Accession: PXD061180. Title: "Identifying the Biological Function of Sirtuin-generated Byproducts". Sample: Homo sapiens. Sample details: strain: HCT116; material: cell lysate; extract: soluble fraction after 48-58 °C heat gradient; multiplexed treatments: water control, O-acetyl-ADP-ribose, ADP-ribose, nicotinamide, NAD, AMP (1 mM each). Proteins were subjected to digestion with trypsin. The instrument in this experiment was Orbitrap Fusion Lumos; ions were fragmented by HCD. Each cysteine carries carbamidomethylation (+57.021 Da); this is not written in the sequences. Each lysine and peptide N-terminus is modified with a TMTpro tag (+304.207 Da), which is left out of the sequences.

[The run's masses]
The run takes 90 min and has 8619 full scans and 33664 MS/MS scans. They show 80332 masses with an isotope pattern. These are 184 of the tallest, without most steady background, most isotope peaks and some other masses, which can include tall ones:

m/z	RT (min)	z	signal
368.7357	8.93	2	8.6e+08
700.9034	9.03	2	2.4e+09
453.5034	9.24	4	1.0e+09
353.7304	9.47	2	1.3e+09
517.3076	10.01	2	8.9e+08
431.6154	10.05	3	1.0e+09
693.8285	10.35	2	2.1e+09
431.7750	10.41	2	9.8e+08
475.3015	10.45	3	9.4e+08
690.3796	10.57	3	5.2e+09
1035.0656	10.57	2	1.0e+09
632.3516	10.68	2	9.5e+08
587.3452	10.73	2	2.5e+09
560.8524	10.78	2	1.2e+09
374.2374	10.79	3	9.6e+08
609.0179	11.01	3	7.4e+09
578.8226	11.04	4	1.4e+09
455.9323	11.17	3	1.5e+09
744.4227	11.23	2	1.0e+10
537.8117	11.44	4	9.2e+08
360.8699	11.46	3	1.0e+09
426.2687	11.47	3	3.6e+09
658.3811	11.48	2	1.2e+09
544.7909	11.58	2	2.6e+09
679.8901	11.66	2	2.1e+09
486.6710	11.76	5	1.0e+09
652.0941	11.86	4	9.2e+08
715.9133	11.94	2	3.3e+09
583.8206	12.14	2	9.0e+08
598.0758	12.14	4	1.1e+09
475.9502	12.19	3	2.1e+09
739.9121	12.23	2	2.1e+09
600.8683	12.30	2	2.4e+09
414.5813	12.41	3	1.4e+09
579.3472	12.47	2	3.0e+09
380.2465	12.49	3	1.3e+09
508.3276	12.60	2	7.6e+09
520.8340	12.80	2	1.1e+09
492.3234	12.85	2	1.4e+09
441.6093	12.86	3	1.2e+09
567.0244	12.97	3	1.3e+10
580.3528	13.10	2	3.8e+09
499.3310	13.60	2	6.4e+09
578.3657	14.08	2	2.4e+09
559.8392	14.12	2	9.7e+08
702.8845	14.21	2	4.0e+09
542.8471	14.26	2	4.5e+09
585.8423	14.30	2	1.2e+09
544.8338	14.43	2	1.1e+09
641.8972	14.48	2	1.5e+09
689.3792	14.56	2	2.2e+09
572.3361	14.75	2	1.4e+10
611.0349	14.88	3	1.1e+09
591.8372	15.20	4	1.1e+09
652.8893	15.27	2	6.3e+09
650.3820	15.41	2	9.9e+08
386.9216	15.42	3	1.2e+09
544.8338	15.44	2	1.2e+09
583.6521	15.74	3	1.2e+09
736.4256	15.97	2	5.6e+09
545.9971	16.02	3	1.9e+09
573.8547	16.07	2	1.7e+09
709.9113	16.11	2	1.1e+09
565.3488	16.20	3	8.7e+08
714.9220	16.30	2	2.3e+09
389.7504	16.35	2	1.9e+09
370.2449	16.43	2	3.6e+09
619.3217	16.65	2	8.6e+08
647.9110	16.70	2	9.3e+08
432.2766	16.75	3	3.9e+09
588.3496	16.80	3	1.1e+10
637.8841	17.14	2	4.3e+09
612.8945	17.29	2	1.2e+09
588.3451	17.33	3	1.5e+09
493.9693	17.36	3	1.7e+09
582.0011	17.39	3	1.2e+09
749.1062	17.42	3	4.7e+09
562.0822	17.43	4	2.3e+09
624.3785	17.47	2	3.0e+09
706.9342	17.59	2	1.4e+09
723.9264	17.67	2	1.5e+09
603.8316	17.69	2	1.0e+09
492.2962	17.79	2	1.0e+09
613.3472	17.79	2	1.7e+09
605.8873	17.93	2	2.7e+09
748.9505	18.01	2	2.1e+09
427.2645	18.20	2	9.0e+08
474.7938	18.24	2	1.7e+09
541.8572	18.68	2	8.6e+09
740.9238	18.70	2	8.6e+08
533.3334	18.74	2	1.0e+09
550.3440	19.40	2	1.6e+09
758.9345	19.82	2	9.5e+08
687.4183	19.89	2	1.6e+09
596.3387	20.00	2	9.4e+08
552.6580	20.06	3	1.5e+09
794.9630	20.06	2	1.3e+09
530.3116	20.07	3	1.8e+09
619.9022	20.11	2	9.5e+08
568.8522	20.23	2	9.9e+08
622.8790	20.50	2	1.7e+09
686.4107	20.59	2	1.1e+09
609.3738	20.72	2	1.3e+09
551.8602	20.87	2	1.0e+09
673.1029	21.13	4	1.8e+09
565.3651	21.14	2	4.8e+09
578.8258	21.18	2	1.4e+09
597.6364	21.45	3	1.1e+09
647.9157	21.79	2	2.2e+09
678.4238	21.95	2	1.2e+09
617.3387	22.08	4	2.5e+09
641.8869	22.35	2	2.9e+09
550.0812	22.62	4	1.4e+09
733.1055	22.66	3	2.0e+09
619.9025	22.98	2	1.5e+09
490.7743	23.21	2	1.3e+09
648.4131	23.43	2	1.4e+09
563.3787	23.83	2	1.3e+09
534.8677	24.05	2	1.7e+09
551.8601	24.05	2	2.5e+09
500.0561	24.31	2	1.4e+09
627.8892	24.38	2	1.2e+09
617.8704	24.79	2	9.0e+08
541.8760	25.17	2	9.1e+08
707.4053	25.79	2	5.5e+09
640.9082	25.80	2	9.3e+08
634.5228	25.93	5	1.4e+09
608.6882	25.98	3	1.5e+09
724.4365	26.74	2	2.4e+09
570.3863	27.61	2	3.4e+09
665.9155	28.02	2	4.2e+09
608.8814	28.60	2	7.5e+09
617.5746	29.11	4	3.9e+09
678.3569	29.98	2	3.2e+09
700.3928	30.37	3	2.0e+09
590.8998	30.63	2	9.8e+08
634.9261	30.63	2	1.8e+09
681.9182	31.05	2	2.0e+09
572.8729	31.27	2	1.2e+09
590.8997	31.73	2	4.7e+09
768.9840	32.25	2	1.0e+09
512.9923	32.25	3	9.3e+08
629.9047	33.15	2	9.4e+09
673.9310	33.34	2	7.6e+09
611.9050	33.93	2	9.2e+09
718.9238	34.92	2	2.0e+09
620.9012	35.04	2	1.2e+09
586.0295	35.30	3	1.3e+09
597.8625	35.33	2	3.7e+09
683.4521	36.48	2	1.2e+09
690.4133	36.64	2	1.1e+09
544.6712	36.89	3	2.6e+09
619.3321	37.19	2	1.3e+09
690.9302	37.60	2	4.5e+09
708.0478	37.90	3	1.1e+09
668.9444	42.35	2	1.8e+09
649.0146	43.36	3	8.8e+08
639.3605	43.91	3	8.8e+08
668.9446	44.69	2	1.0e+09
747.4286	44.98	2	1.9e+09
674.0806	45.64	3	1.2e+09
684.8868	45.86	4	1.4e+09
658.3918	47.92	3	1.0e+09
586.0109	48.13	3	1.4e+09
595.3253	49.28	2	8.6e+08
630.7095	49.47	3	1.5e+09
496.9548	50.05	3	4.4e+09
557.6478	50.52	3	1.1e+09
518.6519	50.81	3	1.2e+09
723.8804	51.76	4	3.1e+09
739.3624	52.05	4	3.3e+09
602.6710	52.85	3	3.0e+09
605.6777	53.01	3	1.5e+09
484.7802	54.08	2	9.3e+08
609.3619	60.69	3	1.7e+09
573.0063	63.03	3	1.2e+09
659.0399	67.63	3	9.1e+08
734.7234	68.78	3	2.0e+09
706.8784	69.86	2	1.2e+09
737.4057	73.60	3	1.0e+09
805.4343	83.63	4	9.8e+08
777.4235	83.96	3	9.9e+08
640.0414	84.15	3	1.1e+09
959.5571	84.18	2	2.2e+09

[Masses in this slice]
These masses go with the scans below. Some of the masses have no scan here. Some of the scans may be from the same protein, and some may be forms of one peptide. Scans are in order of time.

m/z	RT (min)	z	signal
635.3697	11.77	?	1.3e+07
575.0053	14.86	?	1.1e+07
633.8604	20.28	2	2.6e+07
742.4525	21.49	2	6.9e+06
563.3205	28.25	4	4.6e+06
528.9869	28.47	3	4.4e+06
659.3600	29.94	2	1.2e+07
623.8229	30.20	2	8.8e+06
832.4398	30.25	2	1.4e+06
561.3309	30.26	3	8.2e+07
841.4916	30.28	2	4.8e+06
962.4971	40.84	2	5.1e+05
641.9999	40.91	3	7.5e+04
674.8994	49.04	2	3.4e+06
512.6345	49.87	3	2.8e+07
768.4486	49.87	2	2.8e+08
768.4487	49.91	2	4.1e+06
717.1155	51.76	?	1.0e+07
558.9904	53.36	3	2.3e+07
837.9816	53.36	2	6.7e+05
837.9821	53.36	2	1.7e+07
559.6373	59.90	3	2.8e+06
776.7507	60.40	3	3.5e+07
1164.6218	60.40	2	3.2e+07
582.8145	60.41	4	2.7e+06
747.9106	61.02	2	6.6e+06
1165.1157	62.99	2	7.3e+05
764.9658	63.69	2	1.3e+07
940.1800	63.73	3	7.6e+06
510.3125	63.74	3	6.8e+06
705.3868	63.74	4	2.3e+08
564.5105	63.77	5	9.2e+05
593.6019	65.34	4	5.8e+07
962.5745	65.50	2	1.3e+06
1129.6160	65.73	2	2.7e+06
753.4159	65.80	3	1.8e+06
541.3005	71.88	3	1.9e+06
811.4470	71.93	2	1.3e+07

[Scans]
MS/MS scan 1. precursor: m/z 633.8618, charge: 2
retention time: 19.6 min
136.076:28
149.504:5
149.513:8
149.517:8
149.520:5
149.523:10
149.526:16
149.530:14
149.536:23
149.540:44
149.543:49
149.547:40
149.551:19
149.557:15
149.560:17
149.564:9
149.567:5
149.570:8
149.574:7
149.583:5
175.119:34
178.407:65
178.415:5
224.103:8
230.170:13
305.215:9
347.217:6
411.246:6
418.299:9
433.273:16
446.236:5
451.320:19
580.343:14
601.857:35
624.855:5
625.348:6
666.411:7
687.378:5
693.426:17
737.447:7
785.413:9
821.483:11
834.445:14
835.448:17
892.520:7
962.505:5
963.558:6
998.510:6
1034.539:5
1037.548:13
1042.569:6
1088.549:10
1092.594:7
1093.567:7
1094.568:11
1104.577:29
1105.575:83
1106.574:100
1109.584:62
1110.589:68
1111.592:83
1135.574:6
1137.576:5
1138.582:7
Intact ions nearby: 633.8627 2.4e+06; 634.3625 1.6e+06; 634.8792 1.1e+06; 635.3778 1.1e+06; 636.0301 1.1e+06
Peak identities: y1 at 175.119; intact tag at 305.215; b1 at 433.273; y4 at 446.236; b2 at 580.343; p-H2O²⁺ at 624.855; p-NH3²⁺ at 625.348; y6 at 687.378; b3 at 693.426; b4 at 821.483; y7 at 834.445; b5 at 892.520; b6 at 963.558; b7 at 1092.594
Hits:
  QFLQAAER | 90%

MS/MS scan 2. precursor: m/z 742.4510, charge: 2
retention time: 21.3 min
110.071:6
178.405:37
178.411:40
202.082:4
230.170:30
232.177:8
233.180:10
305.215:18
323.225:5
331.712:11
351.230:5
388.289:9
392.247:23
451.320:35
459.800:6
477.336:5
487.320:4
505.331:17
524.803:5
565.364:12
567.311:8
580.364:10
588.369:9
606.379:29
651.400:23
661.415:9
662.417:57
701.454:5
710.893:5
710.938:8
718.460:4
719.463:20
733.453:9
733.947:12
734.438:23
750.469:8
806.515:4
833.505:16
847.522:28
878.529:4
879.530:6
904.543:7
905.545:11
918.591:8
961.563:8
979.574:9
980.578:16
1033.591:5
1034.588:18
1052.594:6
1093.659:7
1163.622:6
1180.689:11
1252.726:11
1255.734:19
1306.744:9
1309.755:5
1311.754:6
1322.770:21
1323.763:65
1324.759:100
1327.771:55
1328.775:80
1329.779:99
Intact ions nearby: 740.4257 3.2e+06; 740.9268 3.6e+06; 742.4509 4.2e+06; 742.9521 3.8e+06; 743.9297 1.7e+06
Peak identities: intact tag at 305.215; b1 at 392.247; y1 at 451.320; a2 at 477.336; b2-H2O at 487.320; b2 at 505.331; y2 at 580.364; b3-H2O at 588.369; b3 at 606.379; y3 at 651.400; p-H2O²⁺ at 733.453; p-NH3²⁺ at 733.947; b4 at 734.438; y4 at 750.469; b5 at 833.505; y5 at 878.529; b6 at 904.543; y6-H2O at 961.563; y6 at 979.574; b7 at 1033.591
Hits:
  SITQVAEK | 99%

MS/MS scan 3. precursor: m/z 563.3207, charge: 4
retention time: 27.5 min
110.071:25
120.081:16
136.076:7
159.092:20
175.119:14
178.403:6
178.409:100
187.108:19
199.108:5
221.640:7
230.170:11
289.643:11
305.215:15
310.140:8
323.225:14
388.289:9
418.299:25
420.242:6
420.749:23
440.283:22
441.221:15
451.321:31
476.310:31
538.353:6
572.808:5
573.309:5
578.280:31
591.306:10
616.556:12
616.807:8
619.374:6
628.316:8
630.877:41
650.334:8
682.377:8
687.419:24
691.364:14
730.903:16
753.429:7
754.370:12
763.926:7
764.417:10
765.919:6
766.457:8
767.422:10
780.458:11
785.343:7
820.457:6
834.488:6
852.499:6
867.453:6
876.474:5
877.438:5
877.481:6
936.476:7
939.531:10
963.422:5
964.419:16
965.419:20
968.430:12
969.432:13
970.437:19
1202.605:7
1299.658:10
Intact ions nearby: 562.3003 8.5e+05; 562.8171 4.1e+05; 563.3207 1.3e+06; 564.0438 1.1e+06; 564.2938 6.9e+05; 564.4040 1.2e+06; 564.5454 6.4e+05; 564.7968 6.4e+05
Peak identities: H immonium at 110.071; W immonium at 159.092; y1 at 175.119; y4²⁺ at 289.643; intact tag at 305.215; internal PPD at 310.140; b1 at 420.242; y3 at 441.221; b3²⁺ at 476.310; y4 at 578.280; b6²⁺ at 630.877; y10²⁺ at 650.334; b7²⁺ at 687.419; y5 at 691.364; b8²⁺ at 780.458; y6 at 877.438; y9 at 1202.605; y10 at 1299.658
Hits:
  DVKPPDLWIHHER | 99%

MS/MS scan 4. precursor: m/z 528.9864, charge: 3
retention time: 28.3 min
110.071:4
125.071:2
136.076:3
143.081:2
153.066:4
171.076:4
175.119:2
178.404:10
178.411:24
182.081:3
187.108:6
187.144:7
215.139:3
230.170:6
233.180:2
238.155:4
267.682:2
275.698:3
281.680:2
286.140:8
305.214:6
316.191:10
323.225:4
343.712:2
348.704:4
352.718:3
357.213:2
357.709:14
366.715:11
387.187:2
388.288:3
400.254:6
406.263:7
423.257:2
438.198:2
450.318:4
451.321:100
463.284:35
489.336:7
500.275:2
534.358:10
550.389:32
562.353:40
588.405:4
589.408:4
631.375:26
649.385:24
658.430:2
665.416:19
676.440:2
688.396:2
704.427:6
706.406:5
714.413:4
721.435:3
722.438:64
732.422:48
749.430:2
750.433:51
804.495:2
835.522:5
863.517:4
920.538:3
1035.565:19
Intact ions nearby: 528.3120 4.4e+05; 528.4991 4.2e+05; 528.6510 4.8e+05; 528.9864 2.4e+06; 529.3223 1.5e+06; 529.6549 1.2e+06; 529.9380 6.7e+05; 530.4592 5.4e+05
Peak identities: internal VS at 187.108; internal TL-CO at 187.144; internal TL at 215.139; y2²⁺ at 275.698; internal LGD at 286.140; intact tag at 305.214; y4-H2O²⁺ at 352.718; internal TLGD at 387.187; b1 at 406.263; y1 at 451.321; b2 at 463.284; a3 at 534.358; y2 at 550.389; b3 at 562.353; b4-H2O at 631.375; b4 at 649.385; y3 at 665.416; y4-H2O at 704.427; y4 at 722.438; b5-H2O at 732.422; b5 at 750.433; y5 at 835.522; b6 at 863.517; b7 at 920.538; b8 at 1035.565
Hits:
  TGVSTLGDVK | 99%

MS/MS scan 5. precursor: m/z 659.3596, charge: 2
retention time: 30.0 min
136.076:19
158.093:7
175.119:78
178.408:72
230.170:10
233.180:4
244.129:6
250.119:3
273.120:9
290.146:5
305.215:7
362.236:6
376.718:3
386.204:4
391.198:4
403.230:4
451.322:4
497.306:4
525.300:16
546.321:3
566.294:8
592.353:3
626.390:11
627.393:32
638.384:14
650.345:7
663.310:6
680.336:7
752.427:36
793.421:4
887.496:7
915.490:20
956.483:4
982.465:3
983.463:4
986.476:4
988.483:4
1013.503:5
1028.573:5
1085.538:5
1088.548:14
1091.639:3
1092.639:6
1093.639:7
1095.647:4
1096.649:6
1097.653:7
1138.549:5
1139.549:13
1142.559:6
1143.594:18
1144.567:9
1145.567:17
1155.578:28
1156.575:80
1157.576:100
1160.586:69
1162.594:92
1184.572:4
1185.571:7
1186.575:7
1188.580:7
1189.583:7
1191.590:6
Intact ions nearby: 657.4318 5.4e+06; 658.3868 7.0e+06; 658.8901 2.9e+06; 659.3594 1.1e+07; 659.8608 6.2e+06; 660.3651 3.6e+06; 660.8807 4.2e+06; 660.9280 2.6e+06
Peak identities: Y immonium at 136.076; y1-NH3 at 158.093; y1 at 175.119; y2-NH3 at 273.120; y2 at 290.146; intact tag at 305.215; b1 at 362.236; y3-NH3 at 386.204; internal YIN at 391.198; y3 at 403.230; a2 at 497.306; b2 at 525.300; y4 at 566.294; b3 at 638.384; y5-NH3 at 663.310; y5 at 680.336; b4 at 752.427; y6 at 793.421; a5 at 887.496; b5 at 915.490; y7 at 956.483; b6 at 1028.573; b7 at 1143.594
Hits:
  GYINYLDR | 99%

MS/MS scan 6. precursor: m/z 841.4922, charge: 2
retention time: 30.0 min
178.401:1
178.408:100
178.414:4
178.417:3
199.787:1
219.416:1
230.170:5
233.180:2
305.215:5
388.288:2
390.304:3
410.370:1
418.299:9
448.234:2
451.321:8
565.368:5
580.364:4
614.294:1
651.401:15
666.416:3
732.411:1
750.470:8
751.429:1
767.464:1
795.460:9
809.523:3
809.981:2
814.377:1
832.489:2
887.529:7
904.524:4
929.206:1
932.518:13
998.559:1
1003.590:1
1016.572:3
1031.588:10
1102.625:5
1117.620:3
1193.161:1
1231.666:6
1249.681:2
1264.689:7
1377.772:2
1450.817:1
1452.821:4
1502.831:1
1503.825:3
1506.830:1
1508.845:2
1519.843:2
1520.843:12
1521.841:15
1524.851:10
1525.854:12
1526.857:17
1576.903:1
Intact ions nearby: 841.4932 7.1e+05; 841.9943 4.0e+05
Peak identities: intact tag at 305.215; a1 at 390.304; b1 at 418.299; y1 at 451.321; b2 at 565.368; y2 at 580.364; y3 at 651.401; b3 at 666.416; y4 at 750.470; a4 at 767.464; b4 at 795.460; p-H2O²⁺ at 832.489; y5 at 887.529; a5 at 904.524; b5 at 932.518; y6-H2O at 998.559; a6 at 1003.590; y6 at 1016.572; b6 at 1031.588; b7 at 1102.625; y7 at 1117.620; b8 at 1231.666; y8 at 1264.689
Hits:
  LFTEHVAEK | 99%

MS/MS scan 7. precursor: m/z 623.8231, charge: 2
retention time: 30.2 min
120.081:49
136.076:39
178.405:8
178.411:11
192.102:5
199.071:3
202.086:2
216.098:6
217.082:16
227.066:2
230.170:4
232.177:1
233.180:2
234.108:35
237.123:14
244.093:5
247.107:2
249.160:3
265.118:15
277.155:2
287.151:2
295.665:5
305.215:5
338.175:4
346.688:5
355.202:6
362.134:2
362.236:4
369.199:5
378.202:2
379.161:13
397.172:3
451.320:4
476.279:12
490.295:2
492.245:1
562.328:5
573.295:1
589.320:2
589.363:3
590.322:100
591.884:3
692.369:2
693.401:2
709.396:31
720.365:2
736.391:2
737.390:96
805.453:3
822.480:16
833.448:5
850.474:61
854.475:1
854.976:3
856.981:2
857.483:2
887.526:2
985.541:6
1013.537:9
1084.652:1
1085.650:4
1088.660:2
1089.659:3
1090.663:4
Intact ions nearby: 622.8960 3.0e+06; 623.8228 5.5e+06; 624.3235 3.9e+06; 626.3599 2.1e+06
Peak identities: F immonium at 120.081; Y immonium at 136.076; y2-H2O at 216.098; y2-NH3 at 217.082; y2 at 234.108; internal YT-CO at 237.123; internal YT-H2O at 247.107; internal LY-CO at 249.160; internal YT at 265.118; internal LY at 277.155; intact tag at 305.215; b1 at 362.236; internal LYT at 378.202; y3-H2O at 379.161; y3 at 397.172; b2 at 476.279; y4-H2O at 492.245; a3 at 562.328; b3-NH3 at 573.295; b3 at 590.322; a4 at 709.396; b4-NH3 at 720.365; b4 at 737.390; a5 at 822.480; b5-NH3 at 833.448; b5 at 850.474; a6 at 985.541; b6 at 1013.537
Hits:
  GNNFLYTN | 99%

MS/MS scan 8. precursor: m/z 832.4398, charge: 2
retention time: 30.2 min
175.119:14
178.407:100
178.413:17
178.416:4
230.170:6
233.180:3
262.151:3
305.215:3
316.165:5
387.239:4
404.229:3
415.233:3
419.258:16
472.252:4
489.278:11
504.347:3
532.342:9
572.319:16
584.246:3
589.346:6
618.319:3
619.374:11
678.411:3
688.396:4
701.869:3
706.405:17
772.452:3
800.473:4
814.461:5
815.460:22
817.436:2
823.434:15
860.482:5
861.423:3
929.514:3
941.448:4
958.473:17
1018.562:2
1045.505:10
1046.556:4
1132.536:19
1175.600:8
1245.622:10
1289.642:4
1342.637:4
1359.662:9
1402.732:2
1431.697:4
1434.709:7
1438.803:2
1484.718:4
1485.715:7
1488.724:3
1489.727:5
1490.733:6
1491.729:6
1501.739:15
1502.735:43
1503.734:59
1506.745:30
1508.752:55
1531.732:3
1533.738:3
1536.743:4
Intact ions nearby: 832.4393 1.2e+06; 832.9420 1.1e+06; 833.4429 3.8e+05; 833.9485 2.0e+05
Peak identities: y1 at 175.119; y2 at 262.151; intact tag at 305.215; b1 at 419.258; y4-NH3 at 472.252; y4 at 489.278; a2 at 504.347; b2 at 532.342; internal PGWEN at 584.246; y5 at 618.319; b3 at 619.374; a4 at 678.411; b4-H2O at 688.396; b4 at 706.405; p-H2O²⁺ at 823.434; b6 at 860.482; y7 at 861.423; y8-NH3 at 941.448; y8 at 958.473; a7 at 1018.562; y9 at 1045.505; b7 at 1046.556; y10 at 1132.536; b8 at 1175.600; y11 at 1245.622; b9 at 1289.642; b10 at 1402.732
Hits:
  NLSSPGWENISR | 99%

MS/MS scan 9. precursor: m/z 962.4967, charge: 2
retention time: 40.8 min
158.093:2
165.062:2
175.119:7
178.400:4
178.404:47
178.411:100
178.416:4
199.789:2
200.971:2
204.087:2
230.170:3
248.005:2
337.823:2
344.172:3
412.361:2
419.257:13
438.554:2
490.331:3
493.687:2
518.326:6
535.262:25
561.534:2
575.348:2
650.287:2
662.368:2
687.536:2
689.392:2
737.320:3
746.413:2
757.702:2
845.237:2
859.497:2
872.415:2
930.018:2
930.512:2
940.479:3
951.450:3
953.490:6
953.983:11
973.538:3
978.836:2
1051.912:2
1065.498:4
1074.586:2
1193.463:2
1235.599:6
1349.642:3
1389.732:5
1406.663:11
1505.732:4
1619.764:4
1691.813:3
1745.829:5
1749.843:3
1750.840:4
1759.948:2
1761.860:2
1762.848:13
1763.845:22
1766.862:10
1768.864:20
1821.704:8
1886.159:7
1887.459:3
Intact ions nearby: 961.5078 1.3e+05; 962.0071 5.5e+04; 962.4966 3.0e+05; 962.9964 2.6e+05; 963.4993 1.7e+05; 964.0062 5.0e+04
Peak identities: y1-NH3 at 158.093; y1 at 175.119; y2-NH3 at 344.172; b1 at 419.257; a2 at 490.331; b2 at 518.326; y4 at 535.262; b3 at 575.348; y5 at 650.287; b4 at 689.392; y6 at 737.320; b5 at 746.413; b6 at 859.497; y8 at 951.450; p-H2O²⁺ at 953.490; p-NH3²⁺ at 953.983; b7 at 973.538; y9 at 1065.498; b8 at 1074.586; y11 at 1235.599; y12 at 1349.642; b11 at 1389.732; y13 at 1406.663; y14 at 1505.732
Hits:
  NVGNGLNTLSDSSWR | 99%

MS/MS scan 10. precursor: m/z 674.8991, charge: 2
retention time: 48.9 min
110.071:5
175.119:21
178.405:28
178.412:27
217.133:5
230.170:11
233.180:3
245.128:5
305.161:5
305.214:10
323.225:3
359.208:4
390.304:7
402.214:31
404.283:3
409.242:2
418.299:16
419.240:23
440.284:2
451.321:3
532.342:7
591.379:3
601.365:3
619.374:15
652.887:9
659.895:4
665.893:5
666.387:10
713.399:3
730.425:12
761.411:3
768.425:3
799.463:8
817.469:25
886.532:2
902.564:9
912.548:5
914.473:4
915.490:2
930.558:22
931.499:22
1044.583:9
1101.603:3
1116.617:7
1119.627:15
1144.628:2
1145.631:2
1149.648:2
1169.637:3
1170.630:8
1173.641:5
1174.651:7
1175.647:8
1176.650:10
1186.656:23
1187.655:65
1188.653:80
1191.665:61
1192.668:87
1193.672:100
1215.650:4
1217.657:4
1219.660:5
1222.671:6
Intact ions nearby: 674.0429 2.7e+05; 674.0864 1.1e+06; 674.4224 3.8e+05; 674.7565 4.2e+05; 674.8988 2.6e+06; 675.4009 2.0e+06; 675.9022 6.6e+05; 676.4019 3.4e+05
Peak identities: y1 at 175.119; y2-NH3 at 305.161; intact tag at 305.214; a1 at 390.304; y3-NH3 at 402.214; internal PTIP at 409.242; b1 at 418.299; y3 at 419.240; b2 at 532.342; a3 at 591.379; b3-H2O at 601.365; b3 at 619.374; p-H2O²⁺ at 665.893; p-NH3²⁺ at 666.387; y6-NH3 at 713.399; y6 at 730.425; b5-H2O at 799.463; b5 at 817.469; a6 at 902.564; b6-H2O at 912.548; y8-NH3 at 914.473; b6 at 930.558; y8 at 931.499
Hits:
  LNSPTIPFR | 99%

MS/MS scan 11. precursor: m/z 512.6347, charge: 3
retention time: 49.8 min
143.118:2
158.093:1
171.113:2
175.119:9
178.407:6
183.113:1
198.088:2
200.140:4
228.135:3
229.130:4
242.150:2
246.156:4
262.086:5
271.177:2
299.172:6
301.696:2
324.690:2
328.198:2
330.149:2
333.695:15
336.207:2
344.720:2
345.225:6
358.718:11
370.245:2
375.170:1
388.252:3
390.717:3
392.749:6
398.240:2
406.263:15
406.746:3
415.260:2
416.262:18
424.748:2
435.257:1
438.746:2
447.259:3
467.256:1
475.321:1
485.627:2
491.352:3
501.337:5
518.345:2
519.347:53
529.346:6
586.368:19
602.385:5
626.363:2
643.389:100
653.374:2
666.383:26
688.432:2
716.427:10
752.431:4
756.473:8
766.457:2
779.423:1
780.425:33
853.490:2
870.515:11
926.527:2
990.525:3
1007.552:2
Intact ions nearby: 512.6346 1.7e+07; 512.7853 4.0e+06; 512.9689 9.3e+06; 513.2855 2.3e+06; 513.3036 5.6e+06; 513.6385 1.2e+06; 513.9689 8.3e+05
Peak identities: internal LG-CO at 143.118; y1-NH3 at 158.093; internal LG at 171.113; y1 at 175.119; internal NL-CO at 200.140; internal NL at 228.135; y2-NH3 at 229.130; internal GLA at 242.150; y2 at 246.156; internal M(+15.99)N at 262.086; internal GGLA at 299.172; y3-NH3 at 328.198; y3 at 345.225; internal LM(+15.99)N at 375.170; b1 at 406.263; y4 at 416.262; a2 at 491.352; b2-H2O at 501.337; b2 at 519.347; y5 at 529.346; y6 at 586.368; b3-CH4SO at 602.385; y7-NH3 at 626.363; y7 at 643.389; b3 at 666.383; b4-CH4SO at 716.427; a4 at 752.431; y8 at 756.473; b4 at 780.425; y9-NH3 at 853.490; y9 at 870.515; b7-NH3 at 990.525; b7 at 1007.552
Hits:
  TLM(+15.99)NLGGLAVAR | 99%

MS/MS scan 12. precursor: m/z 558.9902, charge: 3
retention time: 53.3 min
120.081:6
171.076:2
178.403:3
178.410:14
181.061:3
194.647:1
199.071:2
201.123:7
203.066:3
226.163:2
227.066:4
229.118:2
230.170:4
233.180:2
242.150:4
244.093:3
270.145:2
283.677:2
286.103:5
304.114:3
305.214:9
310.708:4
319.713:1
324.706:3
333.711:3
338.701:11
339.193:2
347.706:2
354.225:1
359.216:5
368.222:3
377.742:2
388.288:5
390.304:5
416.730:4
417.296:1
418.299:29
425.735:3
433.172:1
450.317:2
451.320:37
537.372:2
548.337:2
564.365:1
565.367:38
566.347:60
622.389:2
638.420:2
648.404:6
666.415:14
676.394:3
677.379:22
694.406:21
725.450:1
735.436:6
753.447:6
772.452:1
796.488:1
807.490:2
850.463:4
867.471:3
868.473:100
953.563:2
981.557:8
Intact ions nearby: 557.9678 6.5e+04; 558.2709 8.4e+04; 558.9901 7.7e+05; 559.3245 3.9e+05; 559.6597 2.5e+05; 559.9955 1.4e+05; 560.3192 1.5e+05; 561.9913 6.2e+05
Peak identities: F immonium at 120.081; internal DL-CO at 201.123; internal SD at 203.066; y1²⁺ at 226.163; internal DL at 229.118; internal LQ at 242.150; internal QD at 244.093; y2²⁺ at 283.677; internal TSD-H2O at 286.103; internal TSD at 304.114; intact tag at 305.214; y3-H2O²⁺ at 338.701; y3-NH3²⁺ at 339.193; y3²⁺ at 347.706; a1 at 390.304; b1 at 418.299; y1 at 451.320; a2 at 537.372; y2-H2O at 548.337; b2 at 565.367; y2 at 566.347; a3 at 638.420; b3-H2O at 648.404; b3 at 666.415; y3-H2O at 676.394; y3-NH3 at 677.379; y3 at 694.406; a4 at 725.450; b4-H2O at 735.436; b4 at 753.447; y4 at 807.490; b5-H2O at 850.463; b5 at 868.473; a6 at 953.563; b6 at 981.557
Hits:
  LFTSDLQDK | 99%

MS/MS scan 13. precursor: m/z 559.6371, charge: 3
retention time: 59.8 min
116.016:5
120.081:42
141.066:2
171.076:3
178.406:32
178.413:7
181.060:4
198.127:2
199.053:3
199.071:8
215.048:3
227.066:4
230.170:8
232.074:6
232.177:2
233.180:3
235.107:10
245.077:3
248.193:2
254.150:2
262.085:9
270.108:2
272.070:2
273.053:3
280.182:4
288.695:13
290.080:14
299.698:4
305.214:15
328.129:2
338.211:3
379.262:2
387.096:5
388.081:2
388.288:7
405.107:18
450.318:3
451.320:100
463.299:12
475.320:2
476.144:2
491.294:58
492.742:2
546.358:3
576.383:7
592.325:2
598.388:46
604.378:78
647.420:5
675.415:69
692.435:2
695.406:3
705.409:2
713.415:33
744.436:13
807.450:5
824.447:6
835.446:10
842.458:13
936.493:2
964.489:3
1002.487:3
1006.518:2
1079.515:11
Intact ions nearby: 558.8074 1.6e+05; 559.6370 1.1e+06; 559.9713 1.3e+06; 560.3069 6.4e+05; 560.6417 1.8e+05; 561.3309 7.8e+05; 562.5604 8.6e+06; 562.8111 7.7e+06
Peak identities: F immonium at 120.081; internal ED-H2O at 227.066; internal AC at 232.074; internal ED at 245.077; internal CE-CO at 262.085; internal CE-H2O at 272.070; internal CE at 290.080; y2²⁺ at 299.698; intact tag at 305.214; internal CED-H2O at 387.096; internal CED at 405.107; y1 at 451.320; a1 at 463.299; internal ACED at 476.144; b1 at 491.294; y5-H2O²⁺ at 492.742; a2 at 576.383; y2 at 598.388; b2 at 604.378; a3 at 647.420; b3 at 675.415; y3-H2O at 695.406; y3 at 713.415; a4 at 807.450; y4-H2O at 824.447; b4 at 835.446; y4 at 842.458; a5 at 936.493; b5 at 964.489; y5 at 1002.487; b6 at 1079.515
Hits:
  WLACEDFK | 50%
  WIACEDFK | 50%

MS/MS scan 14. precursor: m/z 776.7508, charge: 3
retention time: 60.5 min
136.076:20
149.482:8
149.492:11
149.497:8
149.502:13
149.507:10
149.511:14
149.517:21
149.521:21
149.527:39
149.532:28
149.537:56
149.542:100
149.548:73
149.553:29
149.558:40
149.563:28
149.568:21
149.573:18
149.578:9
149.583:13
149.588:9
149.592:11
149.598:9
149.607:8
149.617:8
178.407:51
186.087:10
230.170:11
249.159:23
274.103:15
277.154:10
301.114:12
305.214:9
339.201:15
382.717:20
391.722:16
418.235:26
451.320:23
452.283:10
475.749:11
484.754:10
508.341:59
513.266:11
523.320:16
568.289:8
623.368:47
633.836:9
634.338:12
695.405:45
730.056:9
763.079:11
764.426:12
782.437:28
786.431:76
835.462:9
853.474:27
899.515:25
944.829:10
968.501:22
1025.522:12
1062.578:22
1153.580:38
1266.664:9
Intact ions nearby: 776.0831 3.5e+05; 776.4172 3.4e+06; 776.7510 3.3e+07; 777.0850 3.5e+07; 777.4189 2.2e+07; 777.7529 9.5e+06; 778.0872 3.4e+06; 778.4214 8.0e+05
Peak identities: Y immonium at 136.076; internal SAD at 274.103; internal DGQ at 301.114; intact tag at 305.214; y1 at 451.320; b1 at 452.283; y2 at 508.341; b2 at 523.320; y3 at 623.368; b4 at 695.405; b5-H2O at 764.426; b5 at 782.437; y4 at 786.431; b6-H2O at 835.462; b6 at 853.474; y5 at 899.515; b7 at 968.501; b8 at 1025.522; y6 at 1062.578; b9 at 1153.580; b10 at 1266.664
Hits:
  FATASADGQIYIYDGK | 99%

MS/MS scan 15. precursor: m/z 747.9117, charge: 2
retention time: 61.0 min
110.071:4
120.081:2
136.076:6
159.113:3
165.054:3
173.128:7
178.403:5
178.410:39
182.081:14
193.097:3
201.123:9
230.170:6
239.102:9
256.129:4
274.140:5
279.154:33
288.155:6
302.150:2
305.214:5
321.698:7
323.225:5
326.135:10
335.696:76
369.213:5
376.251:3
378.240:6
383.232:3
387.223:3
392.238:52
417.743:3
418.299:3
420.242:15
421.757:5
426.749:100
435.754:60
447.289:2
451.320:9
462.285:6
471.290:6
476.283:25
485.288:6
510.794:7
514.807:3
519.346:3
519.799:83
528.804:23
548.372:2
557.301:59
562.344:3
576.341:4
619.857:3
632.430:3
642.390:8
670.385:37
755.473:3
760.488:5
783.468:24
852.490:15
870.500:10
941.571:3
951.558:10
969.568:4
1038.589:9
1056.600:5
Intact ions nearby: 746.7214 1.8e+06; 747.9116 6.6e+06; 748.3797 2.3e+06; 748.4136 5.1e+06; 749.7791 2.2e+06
Peak identities: H immonium at 110.071; Y immonium at 136.076; internal LS-CO at 173.128; y1 at 182.081; internal LS at 201.123; y2 at 239.102; internal SVS-H2O at 256.129; internal SVS at 274.140; internal SLS at 288.155; intact tag at 305.214; y3 at 326.135; internal LSVS at 387.223; b1 at 420.242; b5-H2O²⁺ at 426.749; b5²⁺ at 435.754; b6-H2O²⁺ at 476.283; b6²⁺ at 485.288; b7-H2O²⁺ at 519.799; b7²⁺ at 528.804; b2 at 557.301; b8-H2O²⁺ at 576.341; b9-H2O²⁺ at 619.857; a3 at 642.390; b3 at 670.385; a4 at 755.473; b4 at 783.468; b5-H2O at 852.490; b5 at 870.500; a6 at 941.571; b6-H2O at 951.558; b6 at 969.568; b7-H2O at 1038.589; b7 at 1056.600
Hits:
  DHLLSVSLSGY | 99%

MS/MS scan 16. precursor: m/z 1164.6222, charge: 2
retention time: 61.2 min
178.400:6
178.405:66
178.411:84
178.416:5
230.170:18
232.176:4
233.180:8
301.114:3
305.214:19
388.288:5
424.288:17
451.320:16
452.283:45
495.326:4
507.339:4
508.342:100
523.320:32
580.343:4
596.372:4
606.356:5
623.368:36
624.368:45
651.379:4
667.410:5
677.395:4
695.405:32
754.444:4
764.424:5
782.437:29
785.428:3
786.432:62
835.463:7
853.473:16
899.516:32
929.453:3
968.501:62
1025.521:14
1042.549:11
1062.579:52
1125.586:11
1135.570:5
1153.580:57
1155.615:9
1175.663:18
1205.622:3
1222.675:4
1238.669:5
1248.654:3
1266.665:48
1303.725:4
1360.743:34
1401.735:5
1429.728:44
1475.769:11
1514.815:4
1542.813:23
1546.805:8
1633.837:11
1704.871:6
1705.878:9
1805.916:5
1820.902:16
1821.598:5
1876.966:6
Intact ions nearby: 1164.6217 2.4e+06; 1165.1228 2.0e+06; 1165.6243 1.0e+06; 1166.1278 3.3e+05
Same neutral mass as scan 14, at another charge. The peaks in common include that scan's b9, b10, y1, y2, y3, y4, y5 and y6.
Peak identities: internal DGQ at 301.114; intact tag at 305.214; a1 at 424.288; y1 at 451.320; b1 at 452.283; a2 at 495.326; y2 at 508.342; b2 at 523.320; a3 at 596.372; b3-H2O at 606.356; y3 at 623.368; b3 at 624.368; a4 at 667.410; b4-H2O at 677.395; b4 at 695.405; a5 at 754.444; b5-H2O at 764.424; b5 at 782.437; y4 at 786.432; b6-H2O at 835.463; b6 at 853.473; y5 at 899.516; b7 at 968.501; b8 at 1025.521; y6 at 1062.579; a9 at 1125.586; b9-H2O at 1135.570; b9 at 1153.580; p-H2O²⁺ at 1155.615; y7 at 1175.663; a10 at 1238.669; b10-H2O at 1248.654; b10 at 1266.665; y8 at 1303.725; y9 at 1360.743; a11 at 1401.735; b11 at 1429.728; y10 at 1475.769; a12 at 1514.815; b12 at 1542.813; y11 at 1546.805; y12 at 1633.837; y13 at 1704.871; b13 at 1705.878; y14 at 1805.916; b14 at 1820.902; y15 at 1876.966
Hits:
  FATASADGQIYIYDGK | 99%

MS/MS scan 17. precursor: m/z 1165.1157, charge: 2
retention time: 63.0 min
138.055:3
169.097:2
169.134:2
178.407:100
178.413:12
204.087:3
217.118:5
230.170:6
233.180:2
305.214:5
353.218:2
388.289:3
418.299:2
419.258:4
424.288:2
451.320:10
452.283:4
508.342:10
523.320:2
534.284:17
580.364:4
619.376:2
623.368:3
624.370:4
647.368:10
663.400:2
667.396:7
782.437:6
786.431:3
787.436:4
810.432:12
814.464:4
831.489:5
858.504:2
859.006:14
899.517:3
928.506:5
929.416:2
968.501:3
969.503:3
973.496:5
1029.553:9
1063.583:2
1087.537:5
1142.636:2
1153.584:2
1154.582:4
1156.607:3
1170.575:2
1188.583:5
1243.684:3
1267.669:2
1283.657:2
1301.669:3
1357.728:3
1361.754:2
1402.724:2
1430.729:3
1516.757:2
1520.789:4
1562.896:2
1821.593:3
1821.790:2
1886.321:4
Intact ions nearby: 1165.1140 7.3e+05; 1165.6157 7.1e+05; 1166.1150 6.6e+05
Relative to scan 14, this peptide measures about 0.99 Da heavier. Recurring here: scan 14's b2, b5, b7, y1, y2, y3, y4 and y5.
Peak identities: intact tag at 305.214; a1 at 424.288; y1 at 451.320; b1 at 452.283; y2 at 508.342; b2 at 523.320; y3 at 623.368; b3 at 624.370; b5 at 782.437; y4 at 786.431; y5 at 899.517; b7 at 968.501; b7 M+1 at 969.503; p-NH3²⁺ at 1156.607; a11 at 1402.724; b11 at 1430.729
Hits:
  FATASADGQ(+0.98)IYIYDGK | 90%

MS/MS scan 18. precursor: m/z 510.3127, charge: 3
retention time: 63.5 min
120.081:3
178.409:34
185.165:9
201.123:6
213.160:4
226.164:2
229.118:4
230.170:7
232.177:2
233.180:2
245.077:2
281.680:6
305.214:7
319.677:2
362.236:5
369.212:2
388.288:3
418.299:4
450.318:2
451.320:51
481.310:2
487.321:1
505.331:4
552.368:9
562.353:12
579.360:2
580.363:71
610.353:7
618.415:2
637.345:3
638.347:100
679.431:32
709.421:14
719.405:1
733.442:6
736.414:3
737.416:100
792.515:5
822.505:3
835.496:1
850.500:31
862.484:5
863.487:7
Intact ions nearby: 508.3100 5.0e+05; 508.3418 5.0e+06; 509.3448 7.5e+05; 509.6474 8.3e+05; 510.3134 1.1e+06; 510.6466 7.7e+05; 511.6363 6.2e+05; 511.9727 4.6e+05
Peak identities: F immonium at 120.081; internal VL-CO at 185.165; internal EV-CO at 201.123; internal VL at 213.160; y1²⁺ at 226.164; internal EV at 229.118; y2-H2O²⁺ at 281.680; intact tag at 305.214; b1 at 362.236; y1 at 451.320; a2 at 481.310; y2-H2O at 562.353; y2 at 580.363; a3 at 610.353; b3 at 638.347; y3 at 679.431; a4 at 709.421; b4-H2O at 719.405; b4 at 737.416; y4 at 792.515; a5 at 822.505; b5 at 850.500
Hits:
  GFEVLVEK | 95%

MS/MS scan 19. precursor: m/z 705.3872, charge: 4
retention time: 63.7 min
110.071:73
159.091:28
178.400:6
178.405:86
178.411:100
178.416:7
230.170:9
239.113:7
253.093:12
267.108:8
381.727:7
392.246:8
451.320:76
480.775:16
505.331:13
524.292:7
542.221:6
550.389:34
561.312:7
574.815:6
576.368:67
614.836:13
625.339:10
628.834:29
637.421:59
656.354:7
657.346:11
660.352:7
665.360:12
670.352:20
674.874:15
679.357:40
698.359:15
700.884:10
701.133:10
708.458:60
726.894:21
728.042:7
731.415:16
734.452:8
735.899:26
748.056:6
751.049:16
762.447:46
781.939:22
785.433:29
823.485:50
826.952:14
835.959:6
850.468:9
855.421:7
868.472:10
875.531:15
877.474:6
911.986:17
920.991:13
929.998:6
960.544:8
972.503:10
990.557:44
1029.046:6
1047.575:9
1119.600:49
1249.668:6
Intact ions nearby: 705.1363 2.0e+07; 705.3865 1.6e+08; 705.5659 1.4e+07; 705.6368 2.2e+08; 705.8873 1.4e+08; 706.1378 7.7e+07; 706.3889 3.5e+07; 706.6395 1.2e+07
Peak identities: H immonium at 110.071; W immonium at 159.091; internal HT at 239.113; internal HD at 253.093; internal EH at 267.108; b1 at 392.246; y1 at 451.320; y6²⁺ at 480.775; b2 at 505.331; y7²⁺ at 524.292; y2 at 550.389; y8²⁺ at 574.815; b3 at 576.368; y9²⁺ at 625.339; b8²⁺ at 628.834; y3 at 637.421; b9-H2O²⁺ at 670.352; y10²⁺ at 674.874; b9²⁺ at 679.357; p-H2O⁴⁺ at 700.884; p-NH3⁴⁺ at 701.133; y4 at 708.458; b10-H2O²⁺ at 726.894; b17³⁺ at 728.042; y11²⁺ at 731.415; a4 at 734.452; b10²⁺ at 735.899; b4 at 762.447; y12²⁺ at 781.939; b11²⁺ at 785.433; y5 at 823.485; b12-H2O²⁺ at 826.952; b12²⁺ at 835.959; y13²⁺ at 850.468; b5 at 875.531; b13-H2O²⁺ at 877.474; b14-H2O²⁺ at 920.991; b14²⁺ at 929.998; y6 at 960.544; y15²⁺ at 972.503; b6 at 990.557; y16²⁺ at 1029.046; y7 at 1047.575; b7 at 1119.600; y9 at 1249.668
Hits:
  SLAWLDEHTLVTTSHDASVK | 99%

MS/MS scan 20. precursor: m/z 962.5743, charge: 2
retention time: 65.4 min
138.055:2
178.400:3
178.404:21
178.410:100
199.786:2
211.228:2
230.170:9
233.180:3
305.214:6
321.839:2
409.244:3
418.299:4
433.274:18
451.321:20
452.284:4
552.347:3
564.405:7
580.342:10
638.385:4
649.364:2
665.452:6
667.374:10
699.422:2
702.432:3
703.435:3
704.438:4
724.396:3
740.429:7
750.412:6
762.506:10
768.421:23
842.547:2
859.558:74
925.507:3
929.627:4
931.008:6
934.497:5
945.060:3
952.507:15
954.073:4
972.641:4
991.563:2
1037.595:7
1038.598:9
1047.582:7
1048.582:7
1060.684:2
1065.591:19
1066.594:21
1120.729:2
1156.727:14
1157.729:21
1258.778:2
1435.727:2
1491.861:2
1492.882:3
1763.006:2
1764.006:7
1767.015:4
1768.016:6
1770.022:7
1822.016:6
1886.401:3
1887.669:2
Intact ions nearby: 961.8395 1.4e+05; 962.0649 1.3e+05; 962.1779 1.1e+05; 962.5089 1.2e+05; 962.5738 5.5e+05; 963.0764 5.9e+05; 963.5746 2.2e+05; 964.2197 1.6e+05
Peak identities: intact tag at 305.214; internal LPPT at 409.244; b1 at 433.274; y1 at 451.321; a2 at 552.347; y2 at 564.405; b2 at 580.342; b3-H2O at 649.364; y3 at 665.452; b3 at 667.374; a4 at 740.429; b4-H2O at 750.412; y4 at 762.506; b4 at 768.421; y5 at 859.558; b6-H2O at 934.497; b6 at 952.507; y6 at 972.641; a7 at 1037.595; a7 M+1 at 1038.598; b7-H2O at 1047.582; b7-H2O M+1 at 1048.582; b7 at 1065.591; b7 M+1 at 1066.594; y8 at 1156.727
Hits:
  QFSTPSLPPTLK | 99%

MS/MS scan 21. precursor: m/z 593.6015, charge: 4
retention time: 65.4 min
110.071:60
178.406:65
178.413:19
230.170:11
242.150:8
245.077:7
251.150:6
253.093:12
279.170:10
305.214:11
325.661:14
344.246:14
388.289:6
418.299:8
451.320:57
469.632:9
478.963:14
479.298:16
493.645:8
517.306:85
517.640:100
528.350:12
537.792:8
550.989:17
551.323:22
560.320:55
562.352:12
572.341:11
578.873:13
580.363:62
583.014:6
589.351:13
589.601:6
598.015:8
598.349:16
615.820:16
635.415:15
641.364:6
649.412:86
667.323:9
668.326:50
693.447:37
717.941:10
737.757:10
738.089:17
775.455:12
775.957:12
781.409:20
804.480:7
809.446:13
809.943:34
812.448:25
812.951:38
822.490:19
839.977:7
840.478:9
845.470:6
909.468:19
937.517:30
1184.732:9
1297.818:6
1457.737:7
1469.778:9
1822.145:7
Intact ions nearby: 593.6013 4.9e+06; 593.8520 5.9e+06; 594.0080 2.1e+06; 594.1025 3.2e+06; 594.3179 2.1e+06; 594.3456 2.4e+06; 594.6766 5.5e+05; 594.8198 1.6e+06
Peak identities: H immonium at 110.071; internal DE at 245.077; internal LH at 251.150; internal HD at 253.093; intact tag at 305.214; b3²⁺ at 344.246; b1 at 418.299; y1 at 451.320; b10³⁺ at 478.963; b10³⁺ M+1 at 479.298; b11³⁺ at 517.306; b11³⁺ M+1 at 517.640; b7²⁺ at 528.350; y6²⁺ at 537.792; b12³⁺ at 560.320; y2-H2O at 562.352; y2 at 580.363; p-NH3⁴⁺ at 589.351; p-NH3⁴⁺ M+1 at 589.601; b13³⁺ at 598.015; b13³⁺ M+1 at 598.349; b9²⁺ at 649.412; y3 at 693.447; b10²⁺ at 717.941; b11²⁺ at 775.455; b11²⁺ M+1 at 775.957; y4-H2O at 804.480; y4 at 822.490; b12²⁺ at 839.977; b12²⁺ M+1 at 840.478; y5 at 937.517; b8 at 1184.732; b9 at 1297.818
Hits:
  LLRPSLAELHDELEK | 99%

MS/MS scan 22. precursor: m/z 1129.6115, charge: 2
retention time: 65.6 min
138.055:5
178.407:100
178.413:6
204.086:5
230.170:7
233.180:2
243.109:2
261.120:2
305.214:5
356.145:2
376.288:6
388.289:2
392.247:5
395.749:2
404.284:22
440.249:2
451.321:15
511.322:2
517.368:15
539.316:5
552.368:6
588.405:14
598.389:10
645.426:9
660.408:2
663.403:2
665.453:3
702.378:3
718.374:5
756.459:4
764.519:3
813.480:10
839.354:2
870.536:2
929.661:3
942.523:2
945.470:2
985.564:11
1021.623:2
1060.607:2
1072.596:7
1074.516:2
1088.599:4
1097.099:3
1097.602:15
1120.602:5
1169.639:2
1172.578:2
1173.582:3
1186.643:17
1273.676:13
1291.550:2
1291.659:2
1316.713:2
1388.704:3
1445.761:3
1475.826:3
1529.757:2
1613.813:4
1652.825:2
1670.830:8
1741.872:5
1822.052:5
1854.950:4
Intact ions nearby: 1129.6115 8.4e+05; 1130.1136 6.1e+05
Peak identities: intact tag at 305.214; a1 at 376.288; b1 at 404.284; y1 at 451.321; b2 at 517.368; b3 at 588.405; y2 at 598.389; b4 at 645.426; y4 at 756.459; y5 at 813.480; b6 at 870.536; y6 at 942.523; b7 at 985.564; b8 at 1072.596; b9 at 1169.639; y8 at 1186.643; y9 at 1273.676; b10 at 1316.713; y10 at 1388.704; b11 at 1445.761; y12 at 1613.813; y13-H2O at 1652.825; y13 at 1670.830; y14 at 1741.872; y15 at 1854.950
Hits:
  VIAGPQDSPFEGGTFK | 90%

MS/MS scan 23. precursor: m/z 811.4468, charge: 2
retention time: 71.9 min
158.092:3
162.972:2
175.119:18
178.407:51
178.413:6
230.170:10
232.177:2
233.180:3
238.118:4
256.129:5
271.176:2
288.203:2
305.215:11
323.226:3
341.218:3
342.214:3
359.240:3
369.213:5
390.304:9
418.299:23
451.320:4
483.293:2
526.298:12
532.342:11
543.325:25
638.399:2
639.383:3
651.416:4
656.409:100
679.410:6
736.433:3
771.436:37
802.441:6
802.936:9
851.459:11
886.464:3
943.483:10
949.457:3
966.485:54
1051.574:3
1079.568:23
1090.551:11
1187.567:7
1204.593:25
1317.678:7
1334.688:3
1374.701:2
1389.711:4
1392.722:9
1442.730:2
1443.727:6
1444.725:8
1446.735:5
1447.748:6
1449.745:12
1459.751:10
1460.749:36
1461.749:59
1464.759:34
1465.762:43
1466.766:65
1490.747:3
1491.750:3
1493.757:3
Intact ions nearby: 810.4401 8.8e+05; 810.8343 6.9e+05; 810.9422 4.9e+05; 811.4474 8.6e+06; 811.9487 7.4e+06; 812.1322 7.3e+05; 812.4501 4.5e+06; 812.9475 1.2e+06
Peak identities: y1-NH3 at 158.092; y1 at 175.119; internal PSA-H2O at 238.118; internal PSA at 256.129; y2-NH3 at 271.176; y2 at 288.203; intact tag at 305.215; y3-NH3 at 342.214; y3 at 359.240; internal IPSA at 369.213; a1 at 390.304; b1 at 418.299; y5-NH3 at 526.298; b2 at 532.342; y5 at 543.325; y6-H2O at 638.399; y6-NH3 at 639.383; a3 at 651.416; y6 at 656.409; b3 at 679.410; b4 at 736.433; y7 at 771.436; p-H2O²⁺ at 802.441; p-NH3²⁺ at 802.936; b5 at 851.459; y8 at 886.464; y9 at 943.483; b6-NH3 at 949.457; b6 at 966.485; a7 at 1051.574; b7 at 1079.568; y10 at 1090.551; y11-NH3 at 1187.567; y11 at 1204.593; b10 at 1334.688
Hits:
  LNFGDDIPSALR | 99%

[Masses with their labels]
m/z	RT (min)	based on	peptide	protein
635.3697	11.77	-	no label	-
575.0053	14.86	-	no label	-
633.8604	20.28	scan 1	QFLQAAER	TAGLN2
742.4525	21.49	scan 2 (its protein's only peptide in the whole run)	SITQVAEK	ZNF451 (rests on one peptide)
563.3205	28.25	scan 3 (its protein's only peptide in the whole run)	DVKPPDLWIHHER	NEO1 (rests on one peptide)
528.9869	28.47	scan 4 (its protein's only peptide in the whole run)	TGVSTLGDVK	PGP (rests on one peptide)
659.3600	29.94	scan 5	GYINYLDR	WDR1
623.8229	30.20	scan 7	GNNFLYTN	WDR1
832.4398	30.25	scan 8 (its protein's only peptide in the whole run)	NLSSPGWENISR	HERPUD1 (rests on one peptide)
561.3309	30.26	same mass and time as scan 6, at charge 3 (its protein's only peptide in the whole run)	LFTEHVAEK	CACUL1 (rests on one peptide)
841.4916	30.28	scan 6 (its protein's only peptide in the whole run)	LFTEHVAEK	CACUL1 (rests on one peptide)
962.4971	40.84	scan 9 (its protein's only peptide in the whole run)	NVGNGLNTLSDSSWR	MARCHF7 (rests on one peptide)
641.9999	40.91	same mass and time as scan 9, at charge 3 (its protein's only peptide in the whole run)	NVGNGLNTLSDSSWR	MARCHF7 (rests on one peptide)
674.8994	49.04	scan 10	LNSPTIPFR	ABR
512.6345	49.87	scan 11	TLM(+15.99)NLGGLAVAR	TAGLN2
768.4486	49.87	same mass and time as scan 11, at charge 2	TLM(+15.99)NLGGLAVAR	TAGLN2
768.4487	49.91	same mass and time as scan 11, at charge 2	TLM(+15.99)NLGGLAVAR	TAGLN2
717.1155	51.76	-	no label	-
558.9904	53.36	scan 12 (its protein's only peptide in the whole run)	LFTSDLQDK	NUP37 (rests on one peptide)
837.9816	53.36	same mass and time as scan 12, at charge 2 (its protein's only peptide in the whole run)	LFTSDLQDK	NUP37 (rests on one peptide)
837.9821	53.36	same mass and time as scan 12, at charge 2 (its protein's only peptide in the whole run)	LFTSDLQDK	NUP37 (rests on one peptide)
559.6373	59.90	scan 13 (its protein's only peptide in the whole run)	WLACEDFK (I or L uncertain)	RGS10 (or a close relative) (rests on one peptide)
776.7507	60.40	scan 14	FATASADGQIYIYDGK	WDR1
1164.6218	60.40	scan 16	FATASADGQIYIYDGK	WDR1
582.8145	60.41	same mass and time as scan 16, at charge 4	FATASADGQIYIYDGK	WDR1
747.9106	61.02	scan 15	DHLLSVSLSGY	WDR1
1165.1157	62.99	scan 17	FATASADGQ(+0.98)IYIYDGK	WDR1
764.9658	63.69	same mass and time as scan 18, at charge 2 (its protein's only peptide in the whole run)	GFEVLVEK	MTMR2 (rests on one peptide)
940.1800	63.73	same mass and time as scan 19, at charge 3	SLAWLDEHTLVTTSHDASVK	WDR1
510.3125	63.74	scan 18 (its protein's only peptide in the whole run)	GFEVLVEK	MTMR2 (rests on one peptide)
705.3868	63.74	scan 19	SLAWLDEHTLVTTSHDASVK	WDR1
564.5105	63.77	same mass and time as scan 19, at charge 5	SLAWLDEHTLVTTSHDASVK	WDR1
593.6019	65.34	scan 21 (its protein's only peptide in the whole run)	LLRPSLAELHDELEK	SLC12A2 (rests on one peptide)
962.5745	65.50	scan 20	QFSTPSLPPTLK	APEH
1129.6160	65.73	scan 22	VIAGPQDSPFEGGTFK	UBE2N
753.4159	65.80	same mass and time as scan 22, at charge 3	VIAGPQDSPFEGGTFK	UBE2N
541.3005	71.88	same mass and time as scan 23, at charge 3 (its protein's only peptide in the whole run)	LNFGDDIPSALR	STUB1 (rests on one peptide)
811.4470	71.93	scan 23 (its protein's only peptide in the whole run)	LNFGDDIPSALR	STUB1 (rests on one peptide)

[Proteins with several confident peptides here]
- Scans 1 and 11: 2 peptides of Transgelin-2 (TAGLN2, P37802). These scans cover residues 95-102 and 128-139 of its 199 residues.
- Scans 5, 7, 14, 15, 16, 17 and 19: 5 peptides of WD repeat-containing protein 1 (WDR1, O75083). These scans cover residues 29-36, 204-219, 290-306 and 581-600 of its 606 residues.